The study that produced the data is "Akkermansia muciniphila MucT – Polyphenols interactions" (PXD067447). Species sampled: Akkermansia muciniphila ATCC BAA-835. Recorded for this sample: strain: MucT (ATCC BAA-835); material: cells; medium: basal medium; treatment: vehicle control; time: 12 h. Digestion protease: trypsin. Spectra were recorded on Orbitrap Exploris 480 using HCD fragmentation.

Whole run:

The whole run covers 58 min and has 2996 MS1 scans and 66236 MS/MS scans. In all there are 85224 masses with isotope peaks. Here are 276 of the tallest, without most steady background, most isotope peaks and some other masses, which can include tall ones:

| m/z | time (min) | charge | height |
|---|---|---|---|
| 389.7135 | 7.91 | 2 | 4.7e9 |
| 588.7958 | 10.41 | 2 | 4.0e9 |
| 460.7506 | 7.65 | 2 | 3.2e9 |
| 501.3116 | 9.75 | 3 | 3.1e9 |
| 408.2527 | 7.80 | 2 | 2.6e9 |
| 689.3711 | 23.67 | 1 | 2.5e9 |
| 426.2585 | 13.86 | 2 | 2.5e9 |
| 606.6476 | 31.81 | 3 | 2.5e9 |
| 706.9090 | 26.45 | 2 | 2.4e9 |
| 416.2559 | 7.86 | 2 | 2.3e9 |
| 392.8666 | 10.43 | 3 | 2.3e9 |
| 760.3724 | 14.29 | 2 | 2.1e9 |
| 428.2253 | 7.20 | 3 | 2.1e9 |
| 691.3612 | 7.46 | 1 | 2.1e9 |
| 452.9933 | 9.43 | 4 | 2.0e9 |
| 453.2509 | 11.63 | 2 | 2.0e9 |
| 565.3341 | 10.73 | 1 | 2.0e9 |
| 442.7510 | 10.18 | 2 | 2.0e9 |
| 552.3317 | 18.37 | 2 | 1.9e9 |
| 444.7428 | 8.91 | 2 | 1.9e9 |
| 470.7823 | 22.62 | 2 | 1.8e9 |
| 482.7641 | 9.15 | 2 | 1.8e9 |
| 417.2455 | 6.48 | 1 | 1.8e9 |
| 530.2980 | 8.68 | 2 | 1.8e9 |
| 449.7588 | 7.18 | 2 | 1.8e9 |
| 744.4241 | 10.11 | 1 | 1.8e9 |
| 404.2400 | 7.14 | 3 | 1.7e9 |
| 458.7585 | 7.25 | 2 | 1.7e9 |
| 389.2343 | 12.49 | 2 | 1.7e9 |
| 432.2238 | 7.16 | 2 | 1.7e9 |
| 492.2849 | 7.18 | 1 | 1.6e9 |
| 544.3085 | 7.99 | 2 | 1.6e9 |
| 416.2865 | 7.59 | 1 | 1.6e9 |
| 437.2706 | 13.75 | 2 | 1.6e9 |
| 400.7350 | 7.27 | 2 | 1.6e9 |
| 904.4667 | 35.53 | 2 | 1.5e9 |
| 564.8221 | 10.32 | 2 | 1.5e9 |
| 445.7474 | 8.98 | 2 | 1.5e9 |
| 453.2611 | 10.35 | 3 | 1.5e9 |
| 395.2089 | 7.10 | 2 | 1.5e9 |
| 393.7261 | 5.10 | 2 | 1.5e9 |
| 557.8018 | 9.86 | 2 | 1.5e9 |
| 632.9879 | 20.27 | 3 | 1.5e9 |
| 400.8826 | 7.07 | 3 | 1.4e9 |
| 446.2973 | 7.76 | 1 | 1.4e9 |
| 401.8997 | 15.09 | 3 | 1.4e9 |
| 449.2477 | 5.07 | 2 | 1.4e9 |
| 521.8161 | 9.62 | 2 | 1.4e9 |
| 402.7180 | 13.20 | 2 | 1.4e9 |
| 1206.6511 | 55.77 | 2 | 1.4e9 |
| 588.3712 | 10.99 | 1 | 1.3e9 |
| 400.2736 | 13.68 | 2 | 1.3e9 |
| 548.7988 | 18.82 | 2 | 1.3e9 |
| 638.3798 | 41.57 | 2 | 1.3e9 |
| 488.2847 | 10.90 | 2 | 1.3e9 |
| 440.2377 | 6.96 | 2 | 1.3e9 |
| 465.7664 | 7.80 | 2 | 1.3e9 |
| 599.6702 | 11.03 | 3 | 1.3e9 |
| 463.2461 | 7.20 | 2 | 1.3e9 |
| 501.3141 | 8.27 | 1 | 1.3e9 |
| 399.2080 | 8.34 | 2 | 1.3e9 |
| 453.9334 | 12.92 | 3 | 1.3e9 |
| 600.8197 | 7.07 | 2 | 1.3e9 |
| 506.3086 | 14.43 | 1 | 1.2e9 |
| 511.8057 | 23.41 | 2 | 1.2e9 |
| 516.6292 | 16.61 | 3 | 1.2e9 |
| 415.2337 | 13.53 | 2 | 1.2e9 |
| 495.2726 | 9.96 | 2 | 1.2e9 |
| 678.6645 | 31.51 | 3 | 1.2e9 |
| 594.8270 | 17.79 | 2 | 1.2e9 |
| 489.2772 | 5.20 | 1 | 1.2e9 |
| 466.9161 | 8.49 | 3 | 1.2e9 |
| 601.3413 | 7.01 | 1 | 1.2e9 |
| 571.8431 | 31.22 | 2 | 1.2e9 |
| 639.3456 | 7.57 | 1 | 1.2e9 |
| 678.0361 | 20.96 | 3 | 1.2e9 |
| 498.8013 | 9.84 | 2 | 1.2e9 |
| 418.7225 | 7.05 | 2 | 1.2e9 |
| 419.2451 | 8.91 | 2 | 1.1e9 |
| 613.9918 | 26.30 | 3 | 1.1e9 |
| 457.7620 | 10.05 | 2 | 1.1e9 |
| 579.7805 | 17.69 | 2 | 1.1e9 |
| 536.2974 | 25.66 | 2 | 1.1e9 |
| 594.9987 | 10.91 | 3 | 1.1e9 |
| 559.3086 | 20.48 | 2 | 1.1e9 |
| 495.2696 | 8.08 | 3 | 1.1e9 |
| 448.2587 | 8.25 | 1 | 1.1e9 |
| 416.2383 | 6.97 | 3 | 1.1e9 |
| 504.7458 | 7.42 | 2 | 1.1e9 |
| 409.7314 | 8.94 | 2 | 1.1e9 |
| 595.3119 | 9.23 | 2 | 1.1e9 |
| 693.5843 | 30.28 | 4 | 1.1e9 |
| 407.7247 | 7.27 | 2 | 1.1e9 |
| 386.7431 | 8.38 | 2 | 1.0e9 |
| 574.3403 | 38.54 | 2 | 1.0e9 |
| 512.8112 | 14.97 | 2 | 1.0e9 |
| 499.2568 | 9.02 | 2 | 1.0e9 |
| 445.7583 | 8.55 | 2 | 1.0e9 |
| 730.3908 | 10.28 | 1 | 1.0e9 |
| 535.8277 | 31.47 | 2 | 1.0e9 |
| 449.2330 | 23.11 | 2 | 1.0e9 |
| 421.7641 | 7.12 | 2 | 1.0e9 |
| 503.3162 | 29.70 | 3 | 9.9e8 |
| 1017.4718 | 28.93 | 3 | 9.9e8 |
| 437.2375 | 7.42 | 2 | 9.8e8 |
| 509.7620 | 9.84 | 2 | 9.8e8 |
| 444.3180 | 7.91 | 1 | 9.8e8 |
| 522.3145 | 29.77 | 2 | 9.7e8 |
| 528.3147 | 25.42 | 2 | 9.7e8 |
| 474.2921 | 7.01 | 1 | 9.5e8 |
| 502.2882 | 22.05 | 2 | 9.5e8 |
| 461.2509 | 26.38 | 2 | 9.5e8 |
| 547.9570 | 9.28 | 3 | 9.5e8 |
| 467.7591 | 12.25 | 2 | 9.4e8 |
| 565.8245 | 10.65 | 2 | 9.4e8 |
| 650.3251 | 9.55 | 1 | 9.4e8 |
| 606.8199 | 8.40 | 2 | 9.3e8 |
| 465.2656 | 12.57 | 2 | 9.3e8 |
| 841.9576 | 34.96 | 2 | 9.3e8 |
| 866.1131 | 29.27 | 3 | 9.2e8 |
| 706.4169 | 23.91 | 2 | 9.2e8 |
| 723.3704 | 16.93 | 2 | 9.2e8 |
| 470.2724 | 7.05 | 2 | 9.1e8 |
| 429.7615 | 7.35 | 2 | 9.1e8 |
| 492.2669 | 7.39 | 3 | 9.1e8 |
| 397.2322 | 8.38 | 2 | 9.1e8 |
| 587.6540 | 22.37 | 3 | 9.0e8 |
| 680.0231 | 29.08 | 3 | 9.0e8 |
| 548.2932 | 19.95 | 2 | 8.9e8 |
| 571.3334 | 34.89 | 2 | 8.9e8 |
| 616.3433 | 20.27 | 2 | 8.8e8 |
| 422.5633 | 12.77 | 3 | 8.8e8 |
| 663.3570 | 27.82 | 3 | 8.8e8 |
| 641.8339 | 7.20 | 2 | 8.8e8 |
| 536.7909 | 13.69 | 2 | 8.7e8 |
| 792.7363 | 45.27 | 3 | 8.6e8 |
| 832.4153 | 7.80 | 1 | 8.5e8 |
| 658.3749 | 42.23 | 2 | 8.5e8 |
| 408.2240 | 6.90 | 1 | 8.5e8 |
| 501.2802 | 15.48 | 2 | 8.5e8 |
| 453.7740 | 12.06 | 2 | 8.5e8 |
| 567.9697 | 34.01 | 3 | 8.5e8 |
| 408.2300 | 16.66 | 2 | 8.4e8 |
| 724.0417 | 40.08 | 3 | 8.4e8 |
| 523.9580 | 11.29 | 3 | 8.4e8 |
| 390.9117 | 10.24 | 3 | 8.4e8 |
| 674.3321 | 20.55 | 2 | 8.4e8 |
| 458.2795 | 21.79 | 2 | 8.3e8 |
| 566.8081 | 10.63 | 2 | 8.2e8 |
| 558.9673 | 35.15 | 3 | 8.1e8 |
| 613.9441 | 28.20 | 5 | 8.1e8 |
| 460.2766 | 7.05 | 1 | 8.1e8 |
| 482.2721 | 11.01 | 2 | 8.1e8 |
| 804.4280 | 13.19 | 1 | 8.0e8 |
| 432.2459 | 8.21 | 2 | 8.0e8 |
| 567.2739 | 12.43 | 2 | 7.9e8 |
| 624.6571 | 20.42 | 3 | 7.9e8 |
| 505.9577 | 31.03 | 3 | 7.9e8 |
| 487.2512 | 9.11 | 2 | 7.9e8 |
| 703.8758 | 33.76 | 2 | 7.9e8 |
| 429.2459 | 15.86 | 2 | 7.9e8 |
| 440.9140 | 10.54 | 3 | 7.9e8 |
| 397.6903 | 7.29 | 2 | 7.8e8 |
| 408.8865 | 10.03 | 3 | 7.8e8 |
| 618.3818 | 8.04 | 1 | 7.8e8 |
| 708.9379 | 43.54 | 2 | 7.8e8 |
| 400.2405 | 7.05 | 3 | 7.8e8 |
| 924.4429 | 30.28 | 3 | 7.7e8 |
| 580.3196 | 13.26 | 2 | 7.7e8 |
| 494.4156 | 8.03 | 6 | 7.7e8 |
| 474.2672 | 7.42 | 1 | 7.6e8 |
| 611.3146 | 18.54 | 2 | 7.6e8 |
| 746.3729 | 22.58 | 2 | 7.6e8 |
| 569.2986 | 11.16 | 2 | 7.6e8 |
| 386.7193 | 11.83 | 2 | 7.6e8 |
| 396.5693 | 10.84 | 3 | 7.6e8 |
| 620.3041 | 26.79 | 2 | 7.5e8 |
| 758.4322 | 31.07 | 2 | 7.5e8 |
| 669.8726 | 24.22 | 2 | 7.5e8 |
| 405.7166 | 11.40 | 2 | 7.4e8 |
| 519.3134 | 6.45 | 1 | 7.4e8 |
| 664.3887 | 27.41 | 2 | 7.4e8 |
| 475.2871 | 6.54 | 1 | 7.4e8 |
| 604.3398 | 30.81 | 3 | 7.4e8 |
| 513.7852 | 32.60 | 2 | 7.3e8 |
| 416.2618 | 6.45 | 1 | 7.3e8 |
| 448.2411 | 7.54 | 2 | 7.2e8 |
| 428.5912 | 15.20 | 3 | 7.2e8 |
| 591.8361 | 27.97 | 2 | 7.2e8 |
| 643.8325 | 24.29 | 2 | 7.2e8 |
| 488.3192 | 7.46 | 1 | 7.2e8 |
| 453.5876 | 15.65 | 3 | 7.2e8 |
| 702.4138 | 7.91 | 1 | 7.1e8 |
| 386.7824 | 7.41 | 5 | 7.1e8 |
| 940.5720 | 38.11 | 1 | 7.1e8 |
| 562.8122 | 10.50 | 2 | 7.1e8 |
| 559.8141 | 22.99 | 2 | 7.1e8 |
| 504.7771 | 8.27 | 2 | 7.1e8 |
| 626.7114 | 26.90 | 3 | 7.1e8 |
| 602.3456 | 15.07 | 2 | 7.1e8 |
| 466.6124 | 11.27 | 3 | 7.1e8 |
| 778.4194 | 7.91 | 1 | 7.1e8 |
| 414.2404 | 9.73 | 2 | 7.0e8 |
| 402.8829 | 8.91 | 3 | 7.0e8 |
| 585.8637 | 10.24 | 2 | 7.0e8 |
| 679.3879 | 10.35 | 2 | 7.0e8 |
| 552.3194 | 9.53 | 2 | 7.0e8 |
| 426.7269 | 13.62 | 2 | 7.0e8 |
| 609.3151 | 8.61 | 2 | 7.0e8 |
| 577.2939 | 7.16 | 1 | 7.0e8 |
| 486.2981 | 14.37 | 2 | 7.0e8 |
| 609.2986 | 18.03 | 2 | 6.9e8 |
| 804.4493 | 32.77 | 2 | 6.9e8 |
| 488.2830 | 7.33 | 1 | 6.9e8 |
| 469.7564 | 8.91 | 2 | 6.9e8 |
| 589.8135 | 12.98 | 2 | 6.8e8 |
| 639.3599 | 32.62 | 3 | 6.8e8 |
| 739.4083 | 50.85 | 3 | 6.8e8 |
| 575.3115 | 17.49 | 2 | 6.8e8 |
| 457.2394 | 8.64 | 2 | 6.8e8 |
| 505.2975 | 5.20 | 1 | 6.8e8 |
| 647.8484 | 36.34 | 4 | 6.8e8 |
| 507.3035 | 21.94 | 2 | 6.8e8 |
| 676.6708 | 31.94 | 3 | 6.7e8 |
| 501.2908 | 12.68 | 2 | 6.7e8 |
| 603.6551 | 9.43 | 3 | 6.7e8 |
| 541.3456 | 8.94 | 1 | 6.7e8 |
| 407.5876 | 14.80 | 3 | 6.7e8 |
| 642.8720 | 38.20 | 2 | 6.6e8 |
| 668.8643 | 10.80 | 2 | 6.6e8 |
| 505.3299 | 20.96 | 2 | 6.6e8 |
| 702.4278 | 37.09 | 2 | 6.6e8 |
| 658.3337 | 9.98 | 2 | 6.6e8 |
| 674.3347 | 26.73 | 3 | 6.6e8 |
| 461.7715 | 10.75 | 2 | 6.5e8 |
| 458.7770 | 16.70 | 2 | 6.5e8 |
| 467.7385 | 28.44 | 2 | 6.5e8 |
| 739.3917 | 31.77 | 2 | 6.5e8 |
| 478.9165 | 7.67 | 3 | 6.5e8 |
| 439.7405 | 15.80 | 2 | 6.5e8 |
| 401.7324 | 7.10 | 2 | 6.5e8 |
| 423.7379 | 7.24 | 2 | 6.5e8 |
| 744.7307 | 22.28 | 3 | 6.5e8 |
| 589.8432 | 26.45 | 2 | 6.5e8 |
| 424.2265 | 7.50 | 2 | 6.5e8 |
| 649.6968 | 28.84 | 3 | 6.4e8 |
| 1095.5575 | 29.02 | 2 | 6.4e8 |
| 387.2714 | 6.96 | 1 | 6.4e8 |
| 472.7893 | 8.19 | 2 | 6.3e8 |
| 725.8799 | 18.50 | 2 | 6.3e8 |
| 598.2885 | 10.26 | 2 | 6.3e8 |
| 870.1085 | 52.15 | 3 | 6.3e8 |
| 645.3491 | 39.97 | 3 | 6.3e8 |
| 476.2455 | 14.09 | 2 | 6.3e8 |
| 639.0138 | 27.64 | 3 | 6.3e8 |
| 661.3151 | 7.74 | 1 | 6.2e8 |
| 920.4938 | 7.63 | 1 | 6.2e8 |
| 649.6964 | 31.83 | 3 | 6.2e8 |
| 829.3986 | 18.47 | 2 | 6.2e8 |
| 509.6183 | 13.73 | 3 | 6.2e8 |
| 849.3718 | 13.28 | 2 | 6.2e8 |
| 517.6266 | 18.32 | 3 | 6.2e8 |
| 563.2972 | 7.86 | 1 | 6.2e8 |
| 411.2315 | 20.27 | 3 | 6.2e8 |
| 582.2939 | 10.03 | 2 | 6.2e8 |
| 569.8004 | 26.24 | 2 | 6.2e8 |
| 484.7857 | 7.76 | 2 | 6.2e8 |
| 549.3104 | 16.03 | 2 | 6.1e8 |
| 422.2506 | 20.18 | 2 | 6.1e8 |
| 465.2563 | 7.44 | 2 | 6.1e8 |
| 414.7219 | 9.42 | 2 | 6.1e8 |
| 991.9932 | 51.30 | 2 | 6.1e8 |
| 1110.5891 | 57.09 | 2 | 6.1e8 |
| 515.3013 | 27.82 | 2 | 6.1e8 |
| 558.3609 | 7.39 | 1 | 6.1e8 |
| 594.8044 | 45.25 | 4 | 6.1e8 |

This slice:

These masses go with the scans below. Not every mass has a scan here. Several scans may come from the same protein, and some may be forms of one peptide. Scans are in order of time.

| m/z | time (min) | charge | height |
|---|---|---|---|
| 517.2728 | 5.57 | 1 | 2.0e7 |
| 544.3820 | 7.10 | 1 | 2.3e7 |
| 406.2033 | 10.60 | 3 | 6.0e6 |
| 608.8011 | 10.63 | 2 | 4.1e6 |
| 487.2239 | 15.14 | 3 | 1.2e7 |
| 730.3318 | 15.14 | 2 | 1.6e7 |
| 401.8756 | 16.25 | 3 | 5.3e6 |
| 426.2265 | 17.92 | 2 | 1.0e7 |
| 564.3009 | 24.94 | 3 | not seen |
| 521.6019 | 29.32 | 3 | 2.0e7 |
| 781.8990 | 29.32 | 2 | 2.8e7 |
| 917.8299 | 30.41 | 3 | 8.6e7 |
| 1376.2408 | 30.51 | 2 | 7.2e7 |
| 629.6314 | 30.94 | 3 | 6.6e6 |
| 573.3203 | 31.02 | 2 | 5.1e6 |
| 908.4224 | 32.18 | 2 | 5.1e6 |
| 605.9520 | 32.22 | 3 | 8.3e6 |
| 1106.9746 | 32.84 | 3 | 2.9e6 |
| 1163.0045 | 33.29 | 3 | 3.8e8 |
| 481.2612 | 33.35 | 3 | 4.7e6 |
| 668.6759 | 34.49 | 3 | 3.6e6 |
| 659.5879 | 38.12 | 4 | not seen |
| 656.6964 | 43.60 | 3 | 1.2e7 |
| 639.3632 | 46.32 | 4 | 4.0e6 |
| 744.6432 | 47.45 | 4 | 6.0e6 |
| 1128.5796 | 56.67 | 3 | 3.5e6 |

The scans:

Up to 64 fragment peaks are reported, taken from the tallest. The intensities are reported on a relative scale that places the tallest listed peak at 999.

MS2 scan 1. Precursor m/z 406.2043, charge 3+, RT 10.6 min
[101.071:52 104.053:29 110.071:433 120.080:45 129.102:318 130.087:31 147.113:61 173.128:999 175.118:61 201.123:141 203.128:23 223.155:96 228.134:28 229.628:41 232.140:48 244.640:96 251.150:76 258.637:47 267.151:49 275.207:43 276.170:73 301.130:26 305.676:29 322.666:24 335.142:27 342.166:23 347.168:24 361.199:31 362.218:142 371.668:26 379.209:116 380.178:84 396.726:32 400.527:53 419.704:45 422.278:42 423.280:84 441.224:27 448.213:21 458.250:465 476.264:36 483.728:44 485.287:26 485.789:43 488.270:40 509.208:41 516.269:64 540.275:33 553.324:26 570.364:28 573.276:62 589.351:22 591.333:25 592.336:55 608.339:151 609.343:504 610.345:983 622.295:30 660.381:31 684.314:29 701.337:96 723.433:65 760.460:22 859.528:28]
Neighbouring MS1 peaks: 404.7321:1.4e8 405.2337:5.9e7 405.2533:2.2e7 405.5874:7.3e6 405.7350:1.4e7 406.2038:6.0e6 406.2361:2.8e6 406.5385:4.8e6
Ranked matches:
  HLAGHQDPWR: confident, 99%
Fragment matches: 101.071: Q immonium, 110.071: H immonium, 175.118: y1, 223.155: a2, 229.628: y3++, 251.150: b2, 258.637: b5++, 322.666: b6++, 342.166: y5-H2O++, 361.199: y2, 371.668: b7-NH3++, 379.209: b4, 380.178: b7++, 400.527: precursor-NH3+++, 419.704: y6++, 441.224: y3-NH3, 448.213: y7++, 458.250: y3, 483.728: y8++, 488.270: a5, 516.269: b5, 540.275: y9++, 573.276: y4, 684.314: y5-NH3, 701.337: y5

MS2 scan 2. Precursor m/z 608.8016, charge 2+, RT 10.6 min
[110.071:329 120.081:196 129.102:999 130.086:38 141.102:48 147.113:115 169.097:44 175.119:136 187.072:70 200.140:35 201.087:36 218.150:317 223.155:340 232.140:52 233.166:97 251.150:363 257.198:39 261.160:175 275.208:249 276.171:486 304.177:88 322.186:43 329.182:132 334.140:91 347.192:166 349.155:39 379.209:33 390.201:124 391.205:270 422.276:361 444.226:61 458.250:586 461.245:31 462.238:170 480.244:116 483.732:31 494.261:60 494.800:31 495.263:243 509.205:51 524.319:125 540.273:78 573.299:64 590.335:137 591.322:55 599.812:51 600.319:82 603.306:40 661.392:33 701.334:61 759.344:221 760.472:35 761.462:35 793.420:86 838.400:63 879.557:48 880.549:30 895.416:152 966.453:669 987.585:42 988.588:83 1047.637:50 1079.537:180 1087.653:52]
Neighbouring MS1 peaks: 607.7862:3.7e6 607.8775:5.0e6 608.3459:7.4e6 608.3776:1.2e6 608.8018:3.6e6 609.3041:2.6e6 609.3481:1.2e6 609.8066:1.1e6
Same neutral mass as scan 1, at another charge and at about the same time. Recurring here: scan 1's b2, b4, y1, y3, y5, y8++ and y9++.
Ranked matches:
  HLAGHQDPWR: confident, 99%
Fragment matches: 110.071: H immonium, 175.119: y1, 223.155: a2, 251.150: b2, 304.177: b3-H2O, 322.186: b3, 379.209: b4, 458.250: y3, 483.732: y8++, 540.273: y9++, 701.334: y5, 838.400: y6, 895.416: y7, 966.453: y8, 1079.537: y9

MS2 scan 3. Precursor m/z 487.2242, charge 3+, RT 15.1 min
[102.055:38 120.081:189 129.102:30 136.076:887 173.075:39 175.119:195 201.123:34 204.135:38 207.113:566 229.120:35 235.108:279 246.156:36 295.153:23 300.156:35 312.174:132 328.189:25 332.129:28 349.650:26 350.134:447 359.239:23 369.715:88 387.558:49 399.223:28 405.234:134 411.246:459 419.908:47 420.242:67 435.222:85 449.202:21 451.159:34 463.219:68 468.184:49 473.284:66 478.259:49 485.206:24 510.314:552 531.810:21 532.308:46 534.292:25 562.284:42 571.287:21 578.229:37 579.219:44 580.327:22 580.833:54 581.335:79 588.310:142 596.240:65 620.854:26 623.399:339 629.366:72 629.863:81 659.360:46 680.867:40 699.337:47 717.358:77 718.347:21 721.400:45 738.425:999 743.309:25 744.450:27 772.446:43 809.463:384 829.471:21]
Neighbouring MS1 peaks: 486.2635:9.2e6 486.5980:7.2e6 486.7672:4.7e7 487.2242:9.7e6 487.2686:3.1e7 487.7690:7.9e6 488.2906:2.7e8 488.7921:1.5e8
Ranked matches:
  QHSDQFEDNLAR: probable, 90%
Fragment matches: 102.055: E immonium, 120.081: F immonium, 175.119: y1, 246.156: y2, 359.239: y3, 451.159: b4-NH3, 468.184: b4, 473.284: y4, 571.287: y5-NH3, 578.229: b5-H2O, 579.219: b5-NH3, 588.310: y5, 596.240: b5, 699.337: y6-H2O, 717.358: y6, 743.309: b6
Probably co-isolated: YADLVVHR/2 at m/z 486.77, with 235.108: b2, 350.134: b3, 411.246: y3, 463.219: b4, 510.314: y4, 562.284: b5, 623.399: y5, 738.425: y6, 809.463: y7

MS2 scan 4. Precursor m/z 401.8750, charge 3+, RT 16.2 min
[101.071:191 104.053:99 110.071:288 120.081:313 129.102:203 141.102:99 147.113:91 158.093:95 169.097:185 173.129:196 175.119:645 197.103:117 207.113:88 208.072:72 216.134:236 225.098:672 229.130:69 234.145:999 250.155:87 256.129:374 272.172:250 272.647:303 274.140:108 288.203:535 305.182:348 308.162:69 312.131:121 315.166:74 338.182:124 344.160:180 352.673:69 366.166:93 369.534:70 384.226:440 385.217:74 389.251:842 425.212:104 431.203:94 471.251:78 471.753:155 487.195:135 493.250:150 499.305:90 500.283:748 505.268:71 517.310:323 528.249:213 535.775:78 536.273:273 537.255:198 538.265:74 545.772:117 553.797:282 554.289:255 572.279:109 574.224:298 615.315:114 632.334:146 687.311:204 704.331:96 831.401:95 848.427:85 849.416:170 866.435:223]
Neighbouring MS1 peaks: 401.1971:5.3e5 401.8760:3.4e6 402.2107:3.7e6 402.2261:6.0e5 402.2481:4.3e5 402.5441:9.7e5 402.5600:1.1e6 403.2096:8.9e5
Ranked matches:
  LSHSFDQTLR: confident, 99%
Fragment matches: 101.071: Q immonium, 110.071: H immonium, 120.081: F immonium, 158.093: y1-NH3, 173.129: a2, 175.119: y1, 197.103: int(SH-CO), 225.098: int(SH), 250.155: y4-H2O++, 288.203: y2, 308.162: y5-NH3++, 312.131: int(SHS), 338.182: b3, 344.160: b6++, 389.251: y3, 425.212: b4, 487.195: int(HSFD), 493.250: y8-H2O++, 499.305: y4-H2O, 500.283: y4-NH3, 517.310: y4, 537.255: y9-NH3++, 545.772: y9++, 572.279: b5, 615.315: y5-NH3, 632.334: y5, 687.311: b6, 848.427: y7-H2O, 849.416: y7-NH3, 866.435: y7

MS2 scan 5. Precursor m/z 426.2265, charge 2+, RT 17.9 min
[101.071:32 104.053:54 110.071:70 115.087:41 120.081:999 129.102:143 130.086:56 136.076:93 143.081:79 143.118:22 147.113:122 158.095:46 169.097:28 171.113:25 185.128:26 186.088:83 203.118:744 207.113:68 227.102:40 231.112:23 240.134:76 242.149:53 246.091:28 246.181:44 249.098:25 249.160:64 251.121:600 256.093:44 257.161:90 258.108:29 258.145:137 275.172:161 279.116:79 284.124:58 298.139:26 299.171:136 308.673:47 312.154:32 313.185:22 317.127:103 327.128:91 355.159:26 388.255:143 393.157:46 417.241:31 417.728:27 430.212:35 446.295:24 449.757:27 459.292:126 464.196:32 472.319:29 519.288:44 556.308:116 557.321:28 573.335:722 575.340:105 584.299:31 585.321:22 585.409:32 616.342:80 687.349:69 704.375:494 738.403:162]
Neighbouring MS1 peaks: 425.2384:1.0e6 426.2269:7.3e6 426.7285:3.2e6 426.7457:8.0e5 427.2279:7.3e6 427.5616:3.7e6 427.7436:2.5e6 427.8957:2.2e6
Ranked matches:
  FMNALQK: confident, 99%
Fragment matches: 101.071: Q immonium, 104.053: M immonium, 120.081: F immonium, 129.102: y1-H2O, 130.086: y1-NH3, 147.113: y1, 185.128: int(AL), 186.088: int(NA), 242.149: int(LQ), 246.091: int(MN), 251.121: a2, 257.161: y2-H2O, 258.145: y2-NH3, 275.172: y2, 279.116: b2, 299.171: int(NAL), 313.185: int(ALQ), 317.127: int(MNA), 388.255: y3, 393.157: b3, 430.212: int(MNAL), 459.292: y4, 464.196: b4, 556.308: y5-NH3, 573.335: y5, 687.349: y6-NH3, 704.375: y6

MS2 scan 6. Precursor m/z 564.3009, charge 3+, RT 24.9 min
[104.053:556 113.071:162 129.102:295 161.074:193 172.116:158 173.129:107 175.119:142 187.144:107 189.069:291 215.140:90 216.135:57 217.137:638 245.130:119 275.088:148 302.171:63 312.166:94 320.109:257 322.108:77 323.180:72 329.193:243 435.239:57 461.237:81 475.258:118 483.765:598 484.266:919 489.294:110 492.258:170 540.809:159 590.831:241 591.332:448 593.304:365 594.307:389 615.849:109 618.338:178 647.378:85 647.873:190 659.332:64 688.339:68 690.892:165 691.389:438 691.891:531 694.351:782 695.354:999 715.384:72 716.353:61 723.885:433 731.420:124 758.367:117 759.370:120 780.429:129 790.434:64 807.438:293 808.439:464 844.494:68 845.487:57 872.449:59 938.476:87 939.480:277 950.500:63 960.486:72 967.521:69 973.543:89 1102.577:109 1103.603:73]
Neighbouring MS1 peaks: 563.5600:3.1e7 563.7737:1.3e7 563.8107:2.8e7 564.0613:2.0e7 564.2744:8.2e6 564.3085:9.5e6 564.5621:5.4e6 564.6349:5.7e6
Ranked matches:
  MISEKEELLEWRK: confident, 99%
Fragment matches: 104.053: M immonium, 129.102: y1-H2O, 217.137: a2, 245.130: b2, 489.294: y3, 615.849: y9++, 618.338: y4, 715.384: y11-NH3++, 723.885: y11++, 731.420: y5, 780.429: y12++, 844.494: y6, 960.486: b8, 973.543: y7, 1102.577: y8
Probably co-isolated: GMMLTTYPGR/2 at m/z 563.77, with 175.119: y1, 189.069: b2, 320.109: b3, 329.193: y3, 492.258: y4, 593.304: y5, 694.351: y6, 807.438: y7, 938.476: y8

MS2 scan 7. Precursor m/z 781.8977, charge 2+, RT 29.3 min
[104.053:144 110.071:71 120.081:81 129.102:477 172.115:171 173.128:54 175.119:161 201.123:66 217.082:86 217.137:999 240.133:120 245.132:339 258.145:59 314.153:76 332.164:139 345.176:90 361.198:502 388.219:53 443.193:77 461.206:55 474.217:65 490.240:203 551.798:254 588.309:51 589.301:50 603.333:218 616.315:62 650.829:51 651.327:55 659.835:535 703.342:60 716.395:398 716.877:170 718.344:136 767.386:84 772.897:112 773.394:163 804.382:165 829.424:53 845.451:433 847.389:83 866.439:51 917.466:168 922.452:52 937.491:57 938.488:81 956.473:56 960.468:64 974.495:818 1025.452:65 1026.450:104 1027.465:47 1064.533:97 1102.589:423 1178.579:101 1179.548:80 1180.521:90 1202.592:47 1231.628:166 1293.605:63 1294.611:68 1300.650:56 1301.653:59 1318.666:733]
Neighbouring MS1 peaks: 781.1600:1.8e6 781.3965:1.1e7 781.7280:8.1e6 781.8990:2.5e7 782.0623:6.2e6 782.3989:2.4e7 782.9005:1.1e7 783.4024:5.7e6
Compared with scan 6, the neutral mass is about 128.10 Da lighter. Recurring here: that scan's b2 and b8. Shifted by that mass, divided by the ion's charge: that scan's y3 to 361.198 (y2 here), y4 to 490.240 (y3 here), y7 to 845.451 (y6 here), y8 to 974.495 (y7 here), y9++ to 551.798 (y8++ here).
Ranked matches:
  MISEKEELLEWR: confident, 99%
Fragment matches: 104.053: M immonium, 173.128: int(IS-CO), 175.119: y1, 201.123: int(IS), 217.082: int(SE), 217.137: a2, 240.133: int(EK-H2O), 245.132: b2, 258.145: int(EK), 314.153: b3-H2O, 332.164: b3, 345.176: int(SEK), 361.198: y2, 443.193: b4-H2O, 461.206: b4, 474.217: int(SEKE), 490.240: y3, 551.798: y8++, 589.301: b5, 616.315: y9++, 650.829: y10-H2O++, 651.327: y10-NH3++, 659.835: y10++, 718.344: b6, 772.897: precursor-H2O++, 773.394: precursor-H2O++ 13C, 845.451: y6, 847.389: b7, 960.468: b8, 974.495: y7, 1102.589: y8, 1202.592: b10, 1231.628: y9, 1300.650: y10-H2O, 1301.653: y10-H2O 13C, 1318.666: y10

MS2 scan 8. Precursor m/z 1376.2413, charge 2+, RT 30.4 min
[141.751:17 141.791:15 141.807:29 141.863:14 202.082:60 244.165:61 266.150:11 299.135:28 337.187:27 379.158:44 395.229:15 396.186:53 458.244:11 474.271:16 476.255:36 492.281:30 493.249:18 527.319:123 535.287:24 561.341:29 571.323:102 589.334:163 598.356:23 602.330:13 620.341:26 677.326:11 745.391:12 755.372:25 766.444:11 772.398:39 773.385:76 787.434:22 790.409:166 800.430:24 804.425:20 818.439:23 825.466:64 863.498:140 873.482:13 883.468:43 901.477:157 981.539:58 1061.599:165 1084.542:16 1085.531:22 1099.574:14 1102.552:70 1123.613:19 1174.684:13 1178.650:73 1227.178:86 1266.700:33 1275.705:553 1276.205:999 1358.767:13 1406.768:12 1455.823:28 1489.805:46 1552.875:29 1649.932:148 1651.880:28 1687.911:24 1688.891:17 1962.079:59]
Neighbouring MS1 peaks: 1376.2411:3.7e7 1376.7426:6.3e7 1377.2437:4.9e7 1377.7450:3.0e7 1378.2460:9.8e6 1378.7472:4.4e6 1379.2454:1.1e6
Ranked matches:
  SNPPPPSIPGGTPPPPSIPTPPAAPSVPK: confident, 99%
Fragment matches: 202.082: b2, 244.165: y2, 266.150: int(PPA), 299.135: b3, 337.187: int(PPAA), 379.158: b4-NH3, 395.229: int(PPSI), 396.186: b4, 492.281: int(PPPSI), 527.319: y5, 535.287: int(PTPPAA), 589.334: int(PPPPSI), 598.356: y6, 677.326: b7, 766.444: y8, 772.398: b8-H2O, 773.385: b8-NH3, 790.409: b8, 825.466: y17++, 863.498: y9, 981.539: y21++, 1061.599: y11, 1084.542: b12-H2O, 1085.531: b12-NH3, 1102.552: b12, 1174.684: y12, 1178.650: y25++, 1227.178: y26++, 1266.700: y27-H2O++, 1275.705: y27++, 1276.205: y27++ 13C, 1358.767: y14, 1455.823: y15, 1552.875: y16, 1649.932: y17, 1962.079: y21

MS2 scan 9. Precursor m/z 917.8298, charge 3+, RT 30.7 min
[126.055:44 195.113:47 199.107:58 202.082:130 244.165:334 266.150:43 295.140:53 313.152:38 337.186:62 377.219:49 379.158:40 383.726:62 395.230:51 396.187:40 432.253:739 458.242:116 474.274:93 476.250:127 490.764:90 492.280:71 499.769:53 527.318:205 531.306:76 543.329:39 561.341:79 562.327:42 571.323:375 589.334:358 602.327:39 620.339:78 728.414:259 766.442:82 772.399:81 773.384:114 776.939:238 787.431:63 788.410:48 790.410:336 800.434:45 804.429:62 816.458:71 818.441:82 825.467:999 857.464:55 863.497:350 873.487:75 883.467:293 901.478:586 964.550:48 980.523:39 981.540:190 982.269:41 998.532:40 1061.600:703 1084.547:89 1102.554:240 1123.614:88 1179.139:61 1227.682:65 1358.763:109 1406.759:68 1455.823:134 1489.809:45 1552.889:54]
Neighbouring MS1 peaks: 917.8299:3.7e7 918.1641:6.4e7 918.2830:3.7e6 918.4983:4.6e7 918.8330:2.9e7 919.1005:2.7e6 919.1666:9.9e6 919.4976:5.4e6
Same neutral mass as scan 8, at another charge and at about the same time. Shared peaks include that scan's y5, y8, y9, y11, y14, y15, y17++ and y21++.
Ranked matches:
  SNPPPPSIPGGTPPPPSIPTPPAAPSVPK: probable, 90%
Fragment matches: 195.113: int(PP), 199.107: int(TP), 202.082: b2, 244.165: y2, 266.150: int(PPA), 313.152: int(PGGT), 337.186: int(PPAA), 379.158: b4-NH3, 383.726: y8++, 395.230: int(PPSI), 396.187: b4, 432.253: y9++, 476.250: int(PPPPS), 492.280: int(PPPSI), 527.318: y5, 531.306: y11++, 589.334: int(PPPPSI), 728.414: y15++, 766.442: y8, 772.399: b8-H2O, 773.384: b8-NH3, 776.939: y16++, 790.410: b8, 816.458: y17-H2O++, 825.467: y17++, 863.497: y9, 964.550: y10, 981.540: y21++, 1061.600: y11, 1084.547: b12-H2O, 1102.554: b12, 1358.763: y14, 1455.823: y15

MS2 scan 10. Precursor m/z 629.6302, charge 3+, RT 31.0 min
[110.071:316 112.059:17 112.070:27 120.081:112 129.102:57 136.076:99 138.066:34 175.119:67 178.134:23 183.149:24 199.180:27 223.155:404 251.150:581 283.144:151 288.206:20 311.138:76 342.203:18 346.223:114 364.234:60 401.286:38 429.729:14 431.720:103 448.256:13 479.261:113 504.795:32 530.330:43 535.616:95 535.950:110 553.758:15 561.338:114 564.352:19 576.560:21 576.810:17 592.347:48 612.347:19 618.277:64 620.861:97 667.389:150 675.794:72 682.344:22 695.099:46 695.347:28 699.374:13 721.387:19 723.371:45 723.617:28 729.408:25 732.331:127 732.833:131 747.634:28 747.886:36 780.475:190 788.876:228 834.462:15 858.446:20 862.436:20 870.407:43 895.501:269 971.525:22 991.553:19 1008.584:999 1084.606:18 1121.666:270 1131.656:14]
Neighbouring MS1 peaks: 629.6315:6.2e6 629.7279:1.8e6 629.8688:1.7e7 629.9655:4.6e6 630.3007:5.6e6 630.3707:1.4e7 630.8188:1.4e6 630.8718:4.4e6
Ranked matches:
  FYLLDEEDYPC[Propionamide]RPR: likely, 70%
Fragment matches: 120.081: F immonium, 136.076: Y immonium, 175.119: y1, 283.144: a2, 311.138: b2, 431.720: y6++, 553.758: y8++, 618.277: y9++, 675.794: y10++, 682.344: y5-NH3, 699.374: y5, 732.331: y11++, 732.833: y11++ 13C, 788.876: y12++, 862.436: y6, 870.407: y13++

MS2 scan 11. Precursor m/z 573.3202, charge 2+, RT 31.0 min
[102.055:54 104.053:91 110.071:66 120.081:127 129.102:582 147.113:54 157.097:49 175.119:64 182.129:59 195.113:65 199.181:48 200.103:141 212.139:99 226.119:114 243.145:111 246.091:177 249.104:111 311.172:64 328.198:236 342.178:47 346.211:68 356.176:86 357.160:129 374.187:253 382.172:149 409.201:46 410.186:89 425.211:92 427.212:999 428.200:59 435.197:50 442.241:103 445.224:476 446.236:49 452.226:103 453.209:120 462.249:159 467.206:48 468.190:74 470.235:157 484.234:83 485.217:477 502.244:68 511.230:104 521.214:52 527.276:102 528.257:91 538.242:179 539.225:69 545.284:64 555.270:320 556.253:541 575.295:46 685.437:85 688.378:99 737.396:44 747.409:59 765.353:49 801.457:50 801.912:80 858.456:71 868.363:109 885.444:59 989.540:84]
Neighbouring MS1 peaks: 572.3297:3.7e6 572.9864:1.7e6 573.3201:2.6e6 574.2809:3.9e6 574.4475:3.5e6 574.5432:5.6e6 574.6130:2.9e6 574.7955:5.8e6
Ranked matches:
  GVSTLLNWQK: probable, 90%
Fragment matches: 129.102: a2, 147.113: y1, 157.097: b2, 226.119: b3-H2O, 575.295: y4, 688.378: y5, 801.457: y6, 989.540: y8

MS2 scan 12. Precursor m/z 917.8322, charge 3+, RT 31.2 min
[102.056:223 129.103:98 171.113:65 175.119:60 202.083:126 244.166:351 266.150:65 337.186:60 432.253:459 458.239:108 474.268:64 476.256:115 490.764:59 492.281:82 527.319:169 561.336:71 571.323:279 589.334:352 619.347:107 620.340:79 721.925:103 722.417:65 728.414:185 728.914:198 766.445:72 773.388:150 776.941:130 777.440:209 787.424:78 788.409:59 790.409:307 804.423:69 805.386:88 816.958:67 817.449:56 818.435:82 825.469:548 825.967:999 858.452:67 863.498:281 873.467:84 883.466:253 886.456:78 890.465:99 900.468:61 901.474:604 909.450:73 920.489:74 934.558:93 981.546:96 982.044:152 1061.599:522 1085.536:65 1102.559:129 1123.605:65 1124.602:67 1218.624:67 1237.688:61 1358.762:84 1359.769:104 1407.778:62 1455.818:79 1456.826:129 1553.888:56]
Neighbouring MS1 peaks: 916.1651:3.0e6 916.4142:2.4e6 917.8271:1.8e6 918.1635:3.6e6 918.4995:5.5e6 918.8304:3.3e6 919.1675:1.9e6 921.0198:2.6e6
The same neutral mass as scan 8, in a different charge state. Recurring here: that scan's y5, y8, y9, y11, y14, y15, y17++ and y21++.
Ranked matches:
  SNPPPPSIPGGTPPPPSIPTPPAAPSVPK: probable, 90%
Fragment matches: 129.103: y1-H2O, 202.083: b2, 244.166: y2, 266.150: int(PPA), 337.186: int(PPAA), 432.253: y9++, 474.268: y10-NH3++, 492.281: int(PPPSI), 527.319: y5, 589.334: int(PPPPSI), 728.414: y15++, 728.914: y15++ 13C, 766.445: y8, 773.388: b8-NH3, 776.941: y16++, 777.440: y16++ 13C, 790.409: b8, 816.958: y17-NH3++, 825.469: y17++, 825.967: y17++ 13C, 863.498: y9, 981.546: y21++, 982.044: y21++ 13C, 1061.599: y11, 1085.536: b12-NH3, 1102.559: b12, 1358.762: y14, 1359.769: y14 13C, 1455.818: y15, 1456.826: y15 13C

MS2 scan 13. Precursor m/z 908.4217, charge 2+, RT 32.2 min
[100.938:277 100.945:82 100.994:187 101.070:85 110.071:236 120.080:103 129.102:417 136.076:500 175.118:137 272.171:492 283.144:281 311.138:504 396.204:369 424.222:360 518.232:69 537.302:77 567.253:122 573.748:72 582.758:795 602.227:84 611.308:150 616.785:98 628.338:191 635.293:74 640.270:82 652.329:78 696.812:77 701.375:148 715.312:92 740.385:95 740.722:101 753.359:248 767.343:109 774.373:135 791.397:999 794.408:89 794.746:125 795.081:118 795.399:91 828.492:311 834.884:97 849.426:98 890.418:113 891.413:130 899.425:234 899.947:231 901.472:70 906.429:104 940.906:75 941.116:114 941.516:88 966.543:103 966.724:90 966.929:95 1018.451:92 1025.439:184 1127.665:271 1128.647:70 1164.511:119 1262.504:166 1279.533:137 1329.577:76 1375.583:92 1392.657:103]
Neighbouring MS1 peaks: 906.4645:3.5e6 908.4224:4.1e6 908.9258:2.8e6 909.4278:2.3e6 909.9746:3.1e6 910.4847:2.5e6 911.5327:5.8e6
Ranked matches:
  FYLLDEEDYPCRPR: confident, 99%
Fragment matches: 120.080: F immonium, 136.076: Y immonium, 175.118: y1, 272.171: y2, 283.144: a2, 311.138: b2, 424.222: b3, 518.232: y8++, 537.302: b4, 573.748: y9-H2O++, 582.758: y9++, 611.308: y5-NH3, 628.338: y5, 640.270: y10++, 652.329: b5, 696.812: y11++, 753.359: y12++, 774.373: y6-NH3, 791.397: y6, 834.884: y13++, 899.425: precursor-H2O++, 906.429: y7, 1018.451: y8-NH3, 1025.439: b8, 1164.511: y9, 1262.504: y10-NH3, 1279.533: y10, 1375.583: y11-NH3

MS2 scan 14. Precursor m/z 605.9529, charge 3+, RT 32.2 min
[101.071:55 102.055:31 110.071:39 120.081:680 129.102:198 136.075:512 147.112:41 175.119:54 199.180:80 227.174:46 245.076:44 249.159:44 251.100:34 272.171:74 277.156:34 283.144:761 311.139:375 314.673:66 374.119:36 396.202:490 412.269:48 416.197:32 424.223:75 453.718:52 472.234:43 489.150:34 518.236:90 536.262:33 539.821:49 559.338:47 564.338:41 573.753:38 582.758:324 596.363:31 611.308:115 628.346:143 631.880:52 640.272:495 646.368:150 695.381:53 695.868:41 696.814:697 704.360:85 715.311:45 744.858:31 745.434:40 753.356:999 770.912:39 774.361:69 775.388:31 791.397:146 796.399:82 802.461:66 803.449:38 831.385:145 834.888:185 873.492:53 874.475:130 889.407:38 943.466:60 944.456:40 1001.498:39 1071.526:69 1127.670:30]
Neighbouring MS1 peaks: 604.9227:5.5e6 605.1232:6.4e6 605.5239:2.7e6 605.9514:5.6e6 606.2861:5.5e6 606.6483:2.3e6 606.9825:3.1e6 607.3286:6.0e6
Same neutral mass as scan 13, at another charge and at about the same time. The peaks in common include scan 13's y2, y6, y8++, y9++, y10++, y11++, y12++ and y13++.
Ranked matches:
  FYLLDEEDYPCRPR: confident, 99%
Fragment matches: 102.055: E immonium, 120.081: F immonium, 136.075: Y immonium, 175.119: y1, 199.180: int(LL-CO), 227.174: int(LL), 245.076: int(DE), 249.159: int(YL-CO), 272.171: y2, 277.156: int(YL), 283.144: a2, 311.139: b2, 314.673: y5++, 374.119: int(DEE), 396.202: y6++, 424.223: b3, 453.718: y7++, 489.150: int(DEED), 518.236: y8++, 573.753: y9-H2O++, 582.758: y9++, 611.308: y5-NH3, 640.272: y10++, 696.814: y11++, 753.356: y12++, 791.397: y6, 834.888: y13++
Probably co-isolated: RAAIFSVGAFGDKWYK/3 at m/z 605.99, with 147.112: y1, 412.269: b4, 559.338: b5, 646.368: b6, 745.434: b7, 796.399: y6, 802.461: b8, 873.492: b9, 943.466: y7, 1071.526: y9

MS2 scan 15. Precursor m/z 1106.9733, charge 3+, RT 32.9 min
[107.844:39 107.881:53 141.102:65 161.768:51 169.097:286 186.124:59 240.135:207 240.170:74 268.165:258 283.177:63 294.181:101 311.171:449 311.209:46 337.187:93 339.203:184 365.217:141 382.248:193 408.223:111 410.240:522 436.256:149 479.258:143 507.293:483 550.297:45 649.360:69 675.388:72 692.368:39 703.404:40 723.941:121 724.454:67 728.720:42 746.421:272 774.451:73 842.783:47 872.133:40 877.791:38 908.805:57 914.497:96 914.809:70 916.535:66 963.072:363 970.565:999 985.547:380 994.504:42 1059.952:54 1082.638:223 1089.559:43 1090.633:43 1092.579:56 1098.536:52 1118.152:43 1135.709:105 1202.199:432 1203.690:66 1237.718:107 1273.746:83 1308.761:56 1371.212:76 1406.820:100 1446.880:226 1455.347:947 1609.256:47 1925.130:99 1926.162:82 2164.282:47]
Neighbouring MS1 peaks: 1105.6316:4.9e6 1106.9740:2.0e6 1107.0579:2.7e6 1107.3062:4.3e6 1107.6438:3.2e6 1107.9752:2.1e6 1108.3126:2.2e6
Ranked matches:
  AAPAVPPVAAAPAAPAAPPAAAAPTIPLRPAGLGGGIK: probable, 90%
Fragment matches: 141.102: int(AP-CO), 169.097: int(AP), 240.135: b3, 268.165: int(PAV), 283.177: a4, 294.181: int(VPP), 311.171: b4, 337.187: int(PAAP), 339.203: int(APAV), 365.217: int(PAVP), 382.248: a5, 408.223: int(PAAPA), 410.240: b5, 436.256: int(PPVAA), 507.293: b6, 703.404: b8, 723.941: y15++, 774.451: b9, 916.535: b11, 963.072: y21++, 1082.638: y24++, 1118.152: y25++, 1135.709: y12, 1202.199: y27++, 1237.718: y28++, 1308.761: y30++, 1406.820: y32++, 1446.880: y15, 1455.347: y33++, 1925.130: y21, 2164.282: y24

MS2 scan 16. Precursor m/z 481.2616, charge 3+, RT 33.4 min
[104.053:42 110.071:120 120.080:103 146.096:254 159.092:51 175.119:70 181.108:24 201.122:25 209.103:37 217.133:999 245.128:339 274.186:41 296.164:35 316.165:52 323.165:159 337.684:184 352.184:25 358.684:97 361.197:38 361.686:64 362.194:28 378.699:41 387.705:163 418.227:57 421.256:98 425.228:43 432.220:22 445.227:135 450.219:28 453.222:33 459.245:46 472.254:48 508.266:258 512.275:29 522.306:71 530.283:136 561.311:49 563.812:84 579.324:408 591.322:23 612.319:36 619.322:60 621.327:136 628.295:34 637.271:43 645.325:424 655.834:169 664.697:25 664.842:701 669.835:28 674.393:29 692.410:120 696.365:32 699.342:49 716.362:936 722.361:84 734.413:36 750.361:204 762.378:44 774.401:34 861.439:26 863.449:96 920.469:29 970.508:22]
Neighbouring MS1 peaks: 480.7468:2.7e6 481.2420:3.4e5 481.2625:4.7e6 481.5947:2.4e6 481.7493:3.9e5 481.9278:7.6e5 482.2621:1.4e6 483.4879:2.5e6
Ranked matches:
  LSDRFMLGTFVR: confident, 99%
Fragment matches: 104.053: M immonium, 120.080: F immonium, 175.119: y1, 201.122: b2, 274.186: y2, 421.256: y3, 432.220: b7++, 472.254: b4, 522.306: y4, 561.311: y5-H2O, 563.812: y9++, 579.324: y5, 591.322: a5, 612.319: y10-H2O++, 619.322: b5, 621.327: y10++, 655.834: y11-H2O++, 664.842: y11++, 674.393: y6-H2O, 692.410: y6, 722.361: a6, 750.361: b6, 863.449: b7, 920.469: b8, 970.508: y8

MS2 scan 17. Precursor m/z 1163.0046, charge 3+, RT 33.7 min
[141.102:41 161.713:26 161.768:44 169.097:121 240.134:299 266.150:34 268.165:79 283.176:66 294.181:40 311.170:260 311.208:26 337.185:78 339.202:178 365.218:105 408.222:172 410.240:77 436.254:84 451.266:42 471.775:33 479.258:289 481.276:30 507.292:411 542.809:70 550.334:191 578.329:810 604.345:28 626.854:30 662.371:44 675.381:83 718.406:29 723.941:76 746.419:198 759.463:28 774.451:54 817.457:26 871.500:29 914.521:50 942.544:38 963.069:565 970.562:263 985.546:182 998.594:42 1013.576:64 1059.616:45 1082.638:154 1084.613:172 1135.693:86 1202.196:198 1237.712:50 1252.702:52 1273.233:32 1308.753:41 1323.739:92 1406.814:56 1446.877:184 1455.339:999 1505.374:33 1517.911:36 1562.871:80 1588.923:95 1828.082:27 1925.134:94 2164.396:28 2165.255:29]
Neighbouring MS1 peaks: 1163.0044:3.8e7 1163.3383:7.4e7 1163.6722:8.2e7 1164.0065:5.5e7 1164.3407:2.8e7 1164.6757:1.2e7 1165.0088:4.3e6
Against scan 15, the neutral mass is about 168.09 Da heavier. The peaks in common include scan 15's y21, y21++, y24++, y27++, y28++, y30++, y32++ and y33++. Shifted by that mass: that scan's b3 to 408.222 (b5 here), b4 to 479.258 (b6 here), b5 to 578.329 (b7 here), b6 to 675.381 (b8 here), b8 to 871.500 (b10 here).
Ranked matches:
  PAAAPAVPPVAAAPAAPAAPPAAAAPTIPLRPAGLGGGIK: likely, 70%
  APAAPAVPPVAAAPAAPAAPPAAAAPTIPLRPAGLGGGIK: unlikely, 5%
Two adjacent residues could be the other way round.
Fragment matches under the best match: 141.102: a2, 169.097: b2, 240.134: b3, 266.150: int(APP), 268.165: int(PAV), 283.176: a4, 294.181: int(VPP), 311.170: b4, 337.185: int(PAAP), 339.202: int(APAV), 365.218: int(PAVP), 408.222: b5, 410.240: int(PVAAA), 436.254: int(PPVAA), 451.266: a6, 479.258: b6, 507.292: int(PPVAAA), 550.334: a7, 578.329: b7, 675.381: b8, 723.941: y15++, 759.463: y16++, 871.500: b10, 942.544: b11, 963.069: y21++, 998.594: y22++, 1013.576: b12, 1082.638: y24++, 1084.613: b13, 1135.693: y12, 1202.196: y27++, 1237.712: y28++, 1252.702: b15, 1273.233: y29++, 1308.753: y30++, 1323.739: b16, 1406.814: y32++, 1446.877: y15, 1455.339: y33++, 1517.911: y16, 1562.871: b19, 1828.082: y20, 1925.134: y21

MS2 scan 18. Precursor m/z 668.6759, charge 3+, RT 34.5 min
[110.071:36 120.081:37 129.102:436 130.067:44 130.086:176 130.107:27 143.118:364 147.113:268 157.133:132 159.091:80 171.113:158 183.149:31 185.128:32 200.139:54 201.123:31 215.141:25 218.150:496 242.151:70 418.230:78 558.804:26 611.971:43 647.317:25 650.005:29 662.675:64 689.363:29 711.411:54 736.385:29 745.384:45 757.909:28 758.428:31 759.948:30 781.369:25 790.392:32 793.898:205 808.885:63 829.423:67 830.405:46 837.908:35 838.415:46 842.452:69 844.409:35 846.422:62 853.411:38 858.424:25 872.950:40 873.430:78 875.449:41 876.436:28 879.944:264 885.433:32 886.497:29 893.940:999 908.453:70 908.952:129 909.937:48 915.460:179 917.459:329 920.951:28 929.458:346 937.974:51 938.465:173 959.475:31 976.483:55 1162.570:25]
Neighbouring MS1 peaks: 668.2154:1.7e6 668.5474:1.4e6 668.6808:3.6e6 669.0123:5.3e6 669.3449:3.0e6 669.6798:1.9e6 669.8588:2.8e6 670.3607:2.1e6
Ranked matches:
  GLAALREMWTWRDAEAK: confident, 99%
Fragment matches: 129.102: y1-H2O, 130.086: y1-NH3, 130.107: y1-H2O 13C, 143.118: a2, 147.113: y1, 157.133: int(LA-CO), 159.091: W immonium, 171.113: b2, 185.128: int(LA), 200.139: y2-H2O, 201.123: y2-NH3, 218.150: y2, 242.151: b3, 418.230: y4, 611.971: y15+++, 662.675: precursor-H2O+++, 689.363: y6, 711.411: b7, 736.385: b12++, 781.369: y12-NH3++, 793.898: b13++, 829.423: b14++, 837.908: y13-NH3++, 838.415: y13-NH3++ 13C, 842.452: b8, 846.422: y13++, 873.430: y14-NH3++, 885.433: b15-NH3++, 893.940: b15++, 908.453: y15-H2O++, 908.952: y15-NH3++, 917.459: y15++, 920.951: b16-NH3++, 929.458: b16++, 976.483: y8, 1162.570: y9

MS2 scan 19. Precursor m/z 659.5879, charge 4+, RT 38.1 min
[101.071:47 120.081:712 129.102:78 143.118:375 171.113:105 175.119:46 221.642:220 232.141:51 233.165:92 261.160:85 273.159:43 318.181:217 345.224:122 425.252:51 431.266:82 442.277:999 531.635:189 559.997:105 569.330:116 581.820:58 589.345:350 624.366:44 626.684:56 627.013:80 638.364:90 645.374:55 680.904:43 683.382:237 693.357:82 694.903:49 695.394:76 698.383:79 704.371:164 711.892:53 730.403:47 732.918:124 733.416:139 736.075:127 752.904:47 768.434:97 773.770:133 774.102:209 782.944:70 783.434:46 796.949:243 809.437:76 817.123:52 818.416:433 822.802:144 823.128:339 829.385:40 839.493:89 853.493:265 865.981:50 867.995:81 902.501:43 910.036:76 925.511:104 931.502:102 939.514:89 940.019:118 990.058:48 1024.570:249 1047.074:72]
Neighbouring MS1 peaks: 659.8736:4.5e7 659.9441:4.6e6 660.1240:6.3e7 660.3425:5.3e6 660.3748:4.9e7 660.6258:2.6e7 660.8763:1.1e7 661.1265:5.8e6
Ranked matches: unidentified
Some peaks fit a peptide that may have been co-isolated: GLFLIDKDGIVRHQLINDFPLGR/4 at m/z 659.88, with 171.113: b2, 175.119: y1, 232.141: y2, 318.181: b3, 345.224: y3, 431.266: b4, 442.277: y4, 589.345: y5, 704.371: y6, 818.416: y7, 902.501: b8, 931.502: y8

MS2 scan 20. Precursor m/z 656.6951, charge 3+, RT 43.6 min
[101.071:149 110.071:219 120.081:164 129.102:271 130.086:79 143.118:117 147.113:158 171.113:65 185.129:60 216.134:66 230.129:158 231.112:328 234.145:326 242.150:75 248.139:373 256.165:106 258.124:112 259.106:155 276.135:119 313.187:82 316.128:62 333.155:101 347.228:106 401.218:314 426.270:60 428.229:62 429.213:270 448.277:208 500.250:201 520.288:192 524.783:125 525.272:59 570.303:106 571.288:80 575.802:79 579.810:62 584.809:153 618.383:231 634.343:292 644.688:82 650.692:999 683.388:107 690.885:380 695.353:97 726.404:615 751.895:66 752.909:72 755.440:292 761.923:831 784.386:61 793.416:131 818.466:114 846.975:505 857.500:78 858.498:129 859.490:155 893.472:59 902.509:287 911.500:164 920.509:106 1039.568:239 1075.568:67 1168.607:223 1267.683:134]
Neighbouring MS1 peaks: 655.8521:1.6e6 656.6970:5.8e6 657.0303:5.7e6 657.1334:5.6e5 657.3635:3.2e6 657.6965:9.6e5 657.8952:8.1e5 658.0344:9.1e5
Ranked matches:
  QFGLAALVEHFHGITLSK: confident, 99%
Fragment matches: 101.071: a1, 110.071: H immonium, 120.081: F immonium, 129.102: y1-H2O, 130.086: y1-NH3, 143.118: int(GL-CO), 147.113: y1, 171.113: int(GL), 185.129: int(LA), 216.134: y2-H2O, 234.145: y2, 242.150: int(GLA), 248.139: a2, 256.165: int(LAA), 258.124: b2-H2O, 259.106: b2-NH3, 276.135: b2, 313.187: int(GLAA), 316.128: b3-NH3, 333.155: b3, 347.228: y3, 428.229: b4-H2O, 429.213: b4-NH3, 448.277: y4, 500.250: b5-NH3, 520.288: y9++, 524.783: b10-H2O++, 525.272: b10-NH3++, 570.303: b6-H2O, 571.288: b6-NH3, 575.802: y10-H2O++, 584.809: y10++, 618.383: y6, 634.343: y11++, 650.692: precursor-H2O+++, 683.388: b7-H2O, 690.885: y12++, 695.353: b13-H2O++, 726.404: y13++, 751.895: b14-H2O++, 755.440: y7, 761.923: y14++, 818.466: y15++, 846.975: y16++, 902.509: y8, 920.509: y17++, 1039.568: y9, 1168.607: y10, 1267.683: y11

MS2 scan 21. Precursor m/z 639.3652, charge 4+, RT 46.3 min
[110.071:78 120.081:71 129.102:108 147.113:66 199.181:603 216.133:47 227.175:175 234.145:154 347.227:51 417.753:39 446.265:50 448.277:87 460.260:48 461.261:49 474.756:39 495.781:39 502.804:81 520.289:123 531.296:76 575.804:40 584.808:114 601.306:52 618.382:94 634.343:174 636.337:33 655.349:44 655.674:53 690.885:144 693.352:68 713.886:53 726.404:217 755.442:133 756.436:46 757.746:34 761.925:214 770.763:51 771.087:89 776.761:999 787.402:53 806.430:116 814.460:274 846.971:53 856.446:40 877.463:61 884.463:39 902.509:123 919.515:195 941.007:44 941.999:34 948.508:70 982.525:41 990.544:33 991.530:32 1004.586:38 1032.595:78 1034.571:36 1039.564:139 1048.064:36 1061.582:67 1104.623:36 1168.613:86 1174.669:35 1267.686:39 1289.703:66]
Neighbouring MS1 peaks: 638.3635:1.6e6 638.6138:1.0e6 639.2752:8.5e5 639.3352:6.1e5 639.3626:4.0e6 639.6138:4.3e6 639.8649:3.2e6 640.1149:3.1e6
Relative to scan 20, this peptide measures about 586.37 Da heavier. Shared peaks include scan 20's y10, y10++, y11, y11++, y12++, y13++, y14++ and y16++. Moved by the same mass: that scan's b3 to 919.515 (b8 here).
Ranked matches:
  LLGFRQFGLAALVEHFHGITLSK: confident, 99%
Fragment matches: 110.071: H immonium, 120.081: F immonium, 129.102: y1-H2O, 147.113: y1, 199.181: a2, 216.133: y2-H2O, 227.175: b2, 234.145: y2, 347.227: y3, 448.277: y4, 460.260: b8++, 520.289: y9++, 575.804: y10-H2O++, 584.808: y10++, 618.382: y6, 634.343: y11++, 690.885: y12++, 726.404: y13++, 755.442: y7, 757.746: y20+++, 761.925: y14++, 776.761: y21+++, 814.460: y22+++, 846.971: y16++, 902.509: y8, 919.515: b8, 1032.595: b9, 1039.564: y9, 1104.623: b20++, 1168.613: y10, 1174.669: b11, 1267.686: y11

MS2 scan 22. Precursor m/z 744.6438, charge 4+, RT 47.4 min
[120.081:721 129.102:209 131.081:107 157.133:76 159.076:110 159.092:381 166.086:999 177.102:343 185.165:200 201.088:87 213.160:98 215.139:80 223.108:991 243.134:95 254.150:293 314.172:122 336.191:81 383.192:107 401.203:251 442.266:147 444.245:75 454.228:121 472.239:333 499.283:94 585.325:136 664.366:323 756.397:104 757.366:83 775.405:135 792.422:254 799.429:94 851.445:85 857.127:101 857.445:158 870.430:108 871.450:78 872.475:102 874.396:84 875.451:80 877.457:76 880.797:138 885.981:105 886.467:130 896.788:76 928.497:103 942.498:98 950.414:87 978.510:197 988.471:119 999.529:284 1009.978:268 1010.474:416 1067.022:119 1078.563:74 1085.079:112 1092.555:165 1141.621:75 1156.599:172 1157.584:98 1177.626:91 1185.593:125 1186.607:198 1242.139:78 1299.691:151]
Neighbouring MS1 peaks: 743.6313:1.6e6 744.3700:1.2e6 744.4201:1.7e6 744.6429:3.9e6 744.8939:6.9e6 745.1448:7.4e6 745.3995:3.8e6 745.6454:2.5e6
Ranked matches:
  ASLEAIAEDREKGVSTLLNWQKEALGF: confident, 99%
Fragment matches: 120.081: F immonium, 131.081: a2, 159.076: b2, 159.092: W immonium, 166.086: y1, 201.088: int(EA), 215.139: int(TL), 223.108: y2, 243.134: int(LE), 254.150: b3-H2O, 314.172: int(LEA), 336.191: y3, 383.192: b4-H2O, 401.203: b4, 442.266: int(TLLN), 444.245: a5, 454.228: b5-H2O, 472.239: b5, 585.325: b6, 664.366: y6, 775.405: y7-NH3, 792.422: y7, 877.457: b17-NH3++, 880.797: b24+++, 942.498: b18++, 978.510: y8, 999.529: b19++, 1092.555: y9, 1156.599: b21++

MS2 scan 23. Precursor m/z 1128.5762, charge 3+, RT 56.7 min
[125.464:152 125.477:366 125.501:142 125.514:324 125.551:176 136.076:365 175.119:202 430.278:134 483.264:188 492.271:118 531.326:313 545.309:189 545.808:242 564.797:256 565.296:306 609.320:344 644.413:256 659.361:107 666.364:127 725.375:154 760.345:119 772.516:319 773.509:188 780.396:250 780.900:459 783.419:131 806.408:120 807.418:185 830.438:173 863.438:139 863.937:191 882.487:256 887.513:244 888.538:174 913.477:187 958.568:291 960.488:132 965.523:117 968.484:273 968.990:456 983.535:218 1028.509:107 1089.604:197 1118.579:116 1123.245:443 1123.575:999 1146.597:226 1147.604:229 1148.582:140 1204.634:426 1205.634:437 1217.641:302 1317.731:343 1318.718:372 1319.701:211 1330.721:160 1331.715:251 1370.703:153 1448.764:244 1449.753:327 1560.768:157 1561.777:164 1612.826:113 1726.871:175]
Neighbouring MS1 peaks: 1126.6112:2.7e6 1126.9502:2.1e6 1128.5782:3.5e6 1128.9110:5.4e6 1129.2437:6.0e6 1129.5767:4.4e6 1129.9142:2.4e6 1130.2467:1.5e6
Ranked matches:
  RPLSPTMVTYALNDVNYMLDMADKLTAALR: confident, 99%
Fragment matches: 136.076: Y immonium, 175.119: y1, 430.278: y4, 483.264: b9-H2O++, 492.271: b9++, 531.326: y5, 545.309: y10++, 545.808: y10++ 13C, 564.797: b10-H2O++, 565.296: b10-NH3++, 609.320: b11++, 644.413: y6, 659.361: y12++, 780.396: b14++, 780.900: b14++ 13C, 783.419: b7, 806.408: y14++, 863.438: y15++, 863.937: y15++ 13C, 882.487: b8, 958.568: y9, 965.523: b9-H2O, 968.484: b17++, 968.990: b17++ 13C, 983.535: b9, 1089.604: y10, 1146.597: b10, 1147.604: b10 13C, 1204.634: y11, 1205.634: y11 13C, 1217.641: b11, 1317.731: y12, 1330.721: b12, 1331.715: b12 13C, 1448.764: y13

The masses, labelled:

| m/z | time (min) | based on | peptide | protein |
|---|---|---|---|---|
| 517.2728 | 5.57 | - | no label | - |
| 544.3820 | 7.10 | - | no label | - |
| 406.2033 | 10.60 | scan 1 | HLAGHQDPWR | 3'-5' exonuclease (B2UPD3) |
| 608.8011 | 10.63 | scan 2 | HLAGHQDPWR | 3'-5' exonuclease (B2UPD3) |
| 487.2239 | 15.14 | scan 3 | QHSDQFEDNLAR | 3'-5' exonuclease (B2UPD3) |
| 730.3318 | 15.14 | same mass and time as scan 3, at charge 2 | QHSDQFEDNLAR | 3'-5' exonuclease (B2UPD3) |
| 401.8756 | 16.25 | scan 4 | LSHSFDQTLR | Uncharacterized protein (B2UKW2) |
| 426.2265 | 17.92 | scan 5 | FMNALQK | 3'-5' exonuclease (B2UPD3) |
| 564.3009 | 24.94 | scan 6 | MISEKEELLEWRK | 3'-5' exonuclease (B2UPD3) |
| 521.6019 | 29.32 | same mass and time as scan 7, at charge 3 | MISEKEELLEWR | 3'-5' exonuclease (B2UPD3) |
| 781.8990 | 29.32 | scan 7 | MISEKEELLEWR | 3'-5' exonuclease (B2UPD3) |
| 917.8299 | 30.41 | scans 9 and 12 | SNPPPPSIPGGTPPPPSIPTPPAAPSVPK | Uncharacterized protein (A0A2N8I036) |
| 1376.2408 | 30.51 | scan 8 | SNPPPPSIPGGTPPPPSIPTPPAAPSVPK | Uncharacterized protein (A0A2N8I036) |
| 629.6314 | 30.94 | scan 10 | FYLLDEEDYPC[Propionamide]RPR (uncertain) | 3'-5' exonuclease (B2UPD3), if the peptide is right |
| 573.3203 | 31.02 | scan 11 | GVSTLLNWQK | 3'-5' exonuclease (B2UPD3) |
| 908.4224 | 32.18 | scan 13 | FYLLDEEDYPCRPR | 3'-5' exonuclease (B2UPD3) |
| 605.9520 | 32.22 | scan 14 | FYLLDEEDYPCRPR | 3'-5' exonuclease (B2UPD3) |
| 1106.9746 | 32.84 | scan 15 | AAPAVPPVAAAPAAPAAPPAAAAPTIPLRPAGLGGGIK | Uncharacterized protein (A0A2N8I036) |
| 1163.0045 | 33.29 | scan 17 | PAAAPAVPPVAAAPAAPAAPPAAAAPTIPLRPAGLGGGIK (uncertain) | - |
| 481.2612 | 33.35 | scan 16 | LSDRFMLGTFVR | Uncharacterized protein (B2UKW2) |
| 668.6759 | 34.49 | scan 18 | GLAALREMWTWRDAEAK | 3'-5' exonuclease (B2UPD3) |
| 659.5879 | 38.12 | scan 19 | no label | - |
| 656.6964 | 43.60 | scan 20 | QFGLAALVEHFHGITLSK | 3'-5' exonuclease (B2UPD3) |
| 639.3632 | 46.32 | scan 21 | LLGFRQFGLAALVEHFHGITLSK | 3'-5' exonuclease (B2UPD3) |
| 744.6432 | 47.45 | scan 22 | ASLEAIAEDREKGVSTLLNWQKEALGF | 3'-5' exonuclease (B2UPD3) |
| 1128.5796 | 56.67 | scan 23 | RPLSPTMVTYALNDVNYMLDMADKLTAALR | 3'-5' exonuclease (B2UPD3) |

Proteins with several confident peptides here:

- Scans 1, 2, 3, 5, 6, 7, 11, 13, 14, 18, 20, 21, 22 and 23: 12 peptides of 3'-5' exonuclease (Amuc_0573, B2UPD3). These scans cover residues 1-13, 105-127, 137-166, 189-198, 209-225, 267-287, 292-303 and 326-352 of its 352 residues. Scan 10 may belong here too.
- Scans 4 and 16: 2 peptides of Uncharacterized protein (Amuc_1412, B2UKW2). These scans cover residues 115-124 and 277-288 of its 404 residues.
- Scans 8, 9, 12 and 15: 2 peptides of Uncharacterized protein (CXU09_06930, A0A2N8I036). These scans cover residues 2-30 and 33-70 of its 225 residues.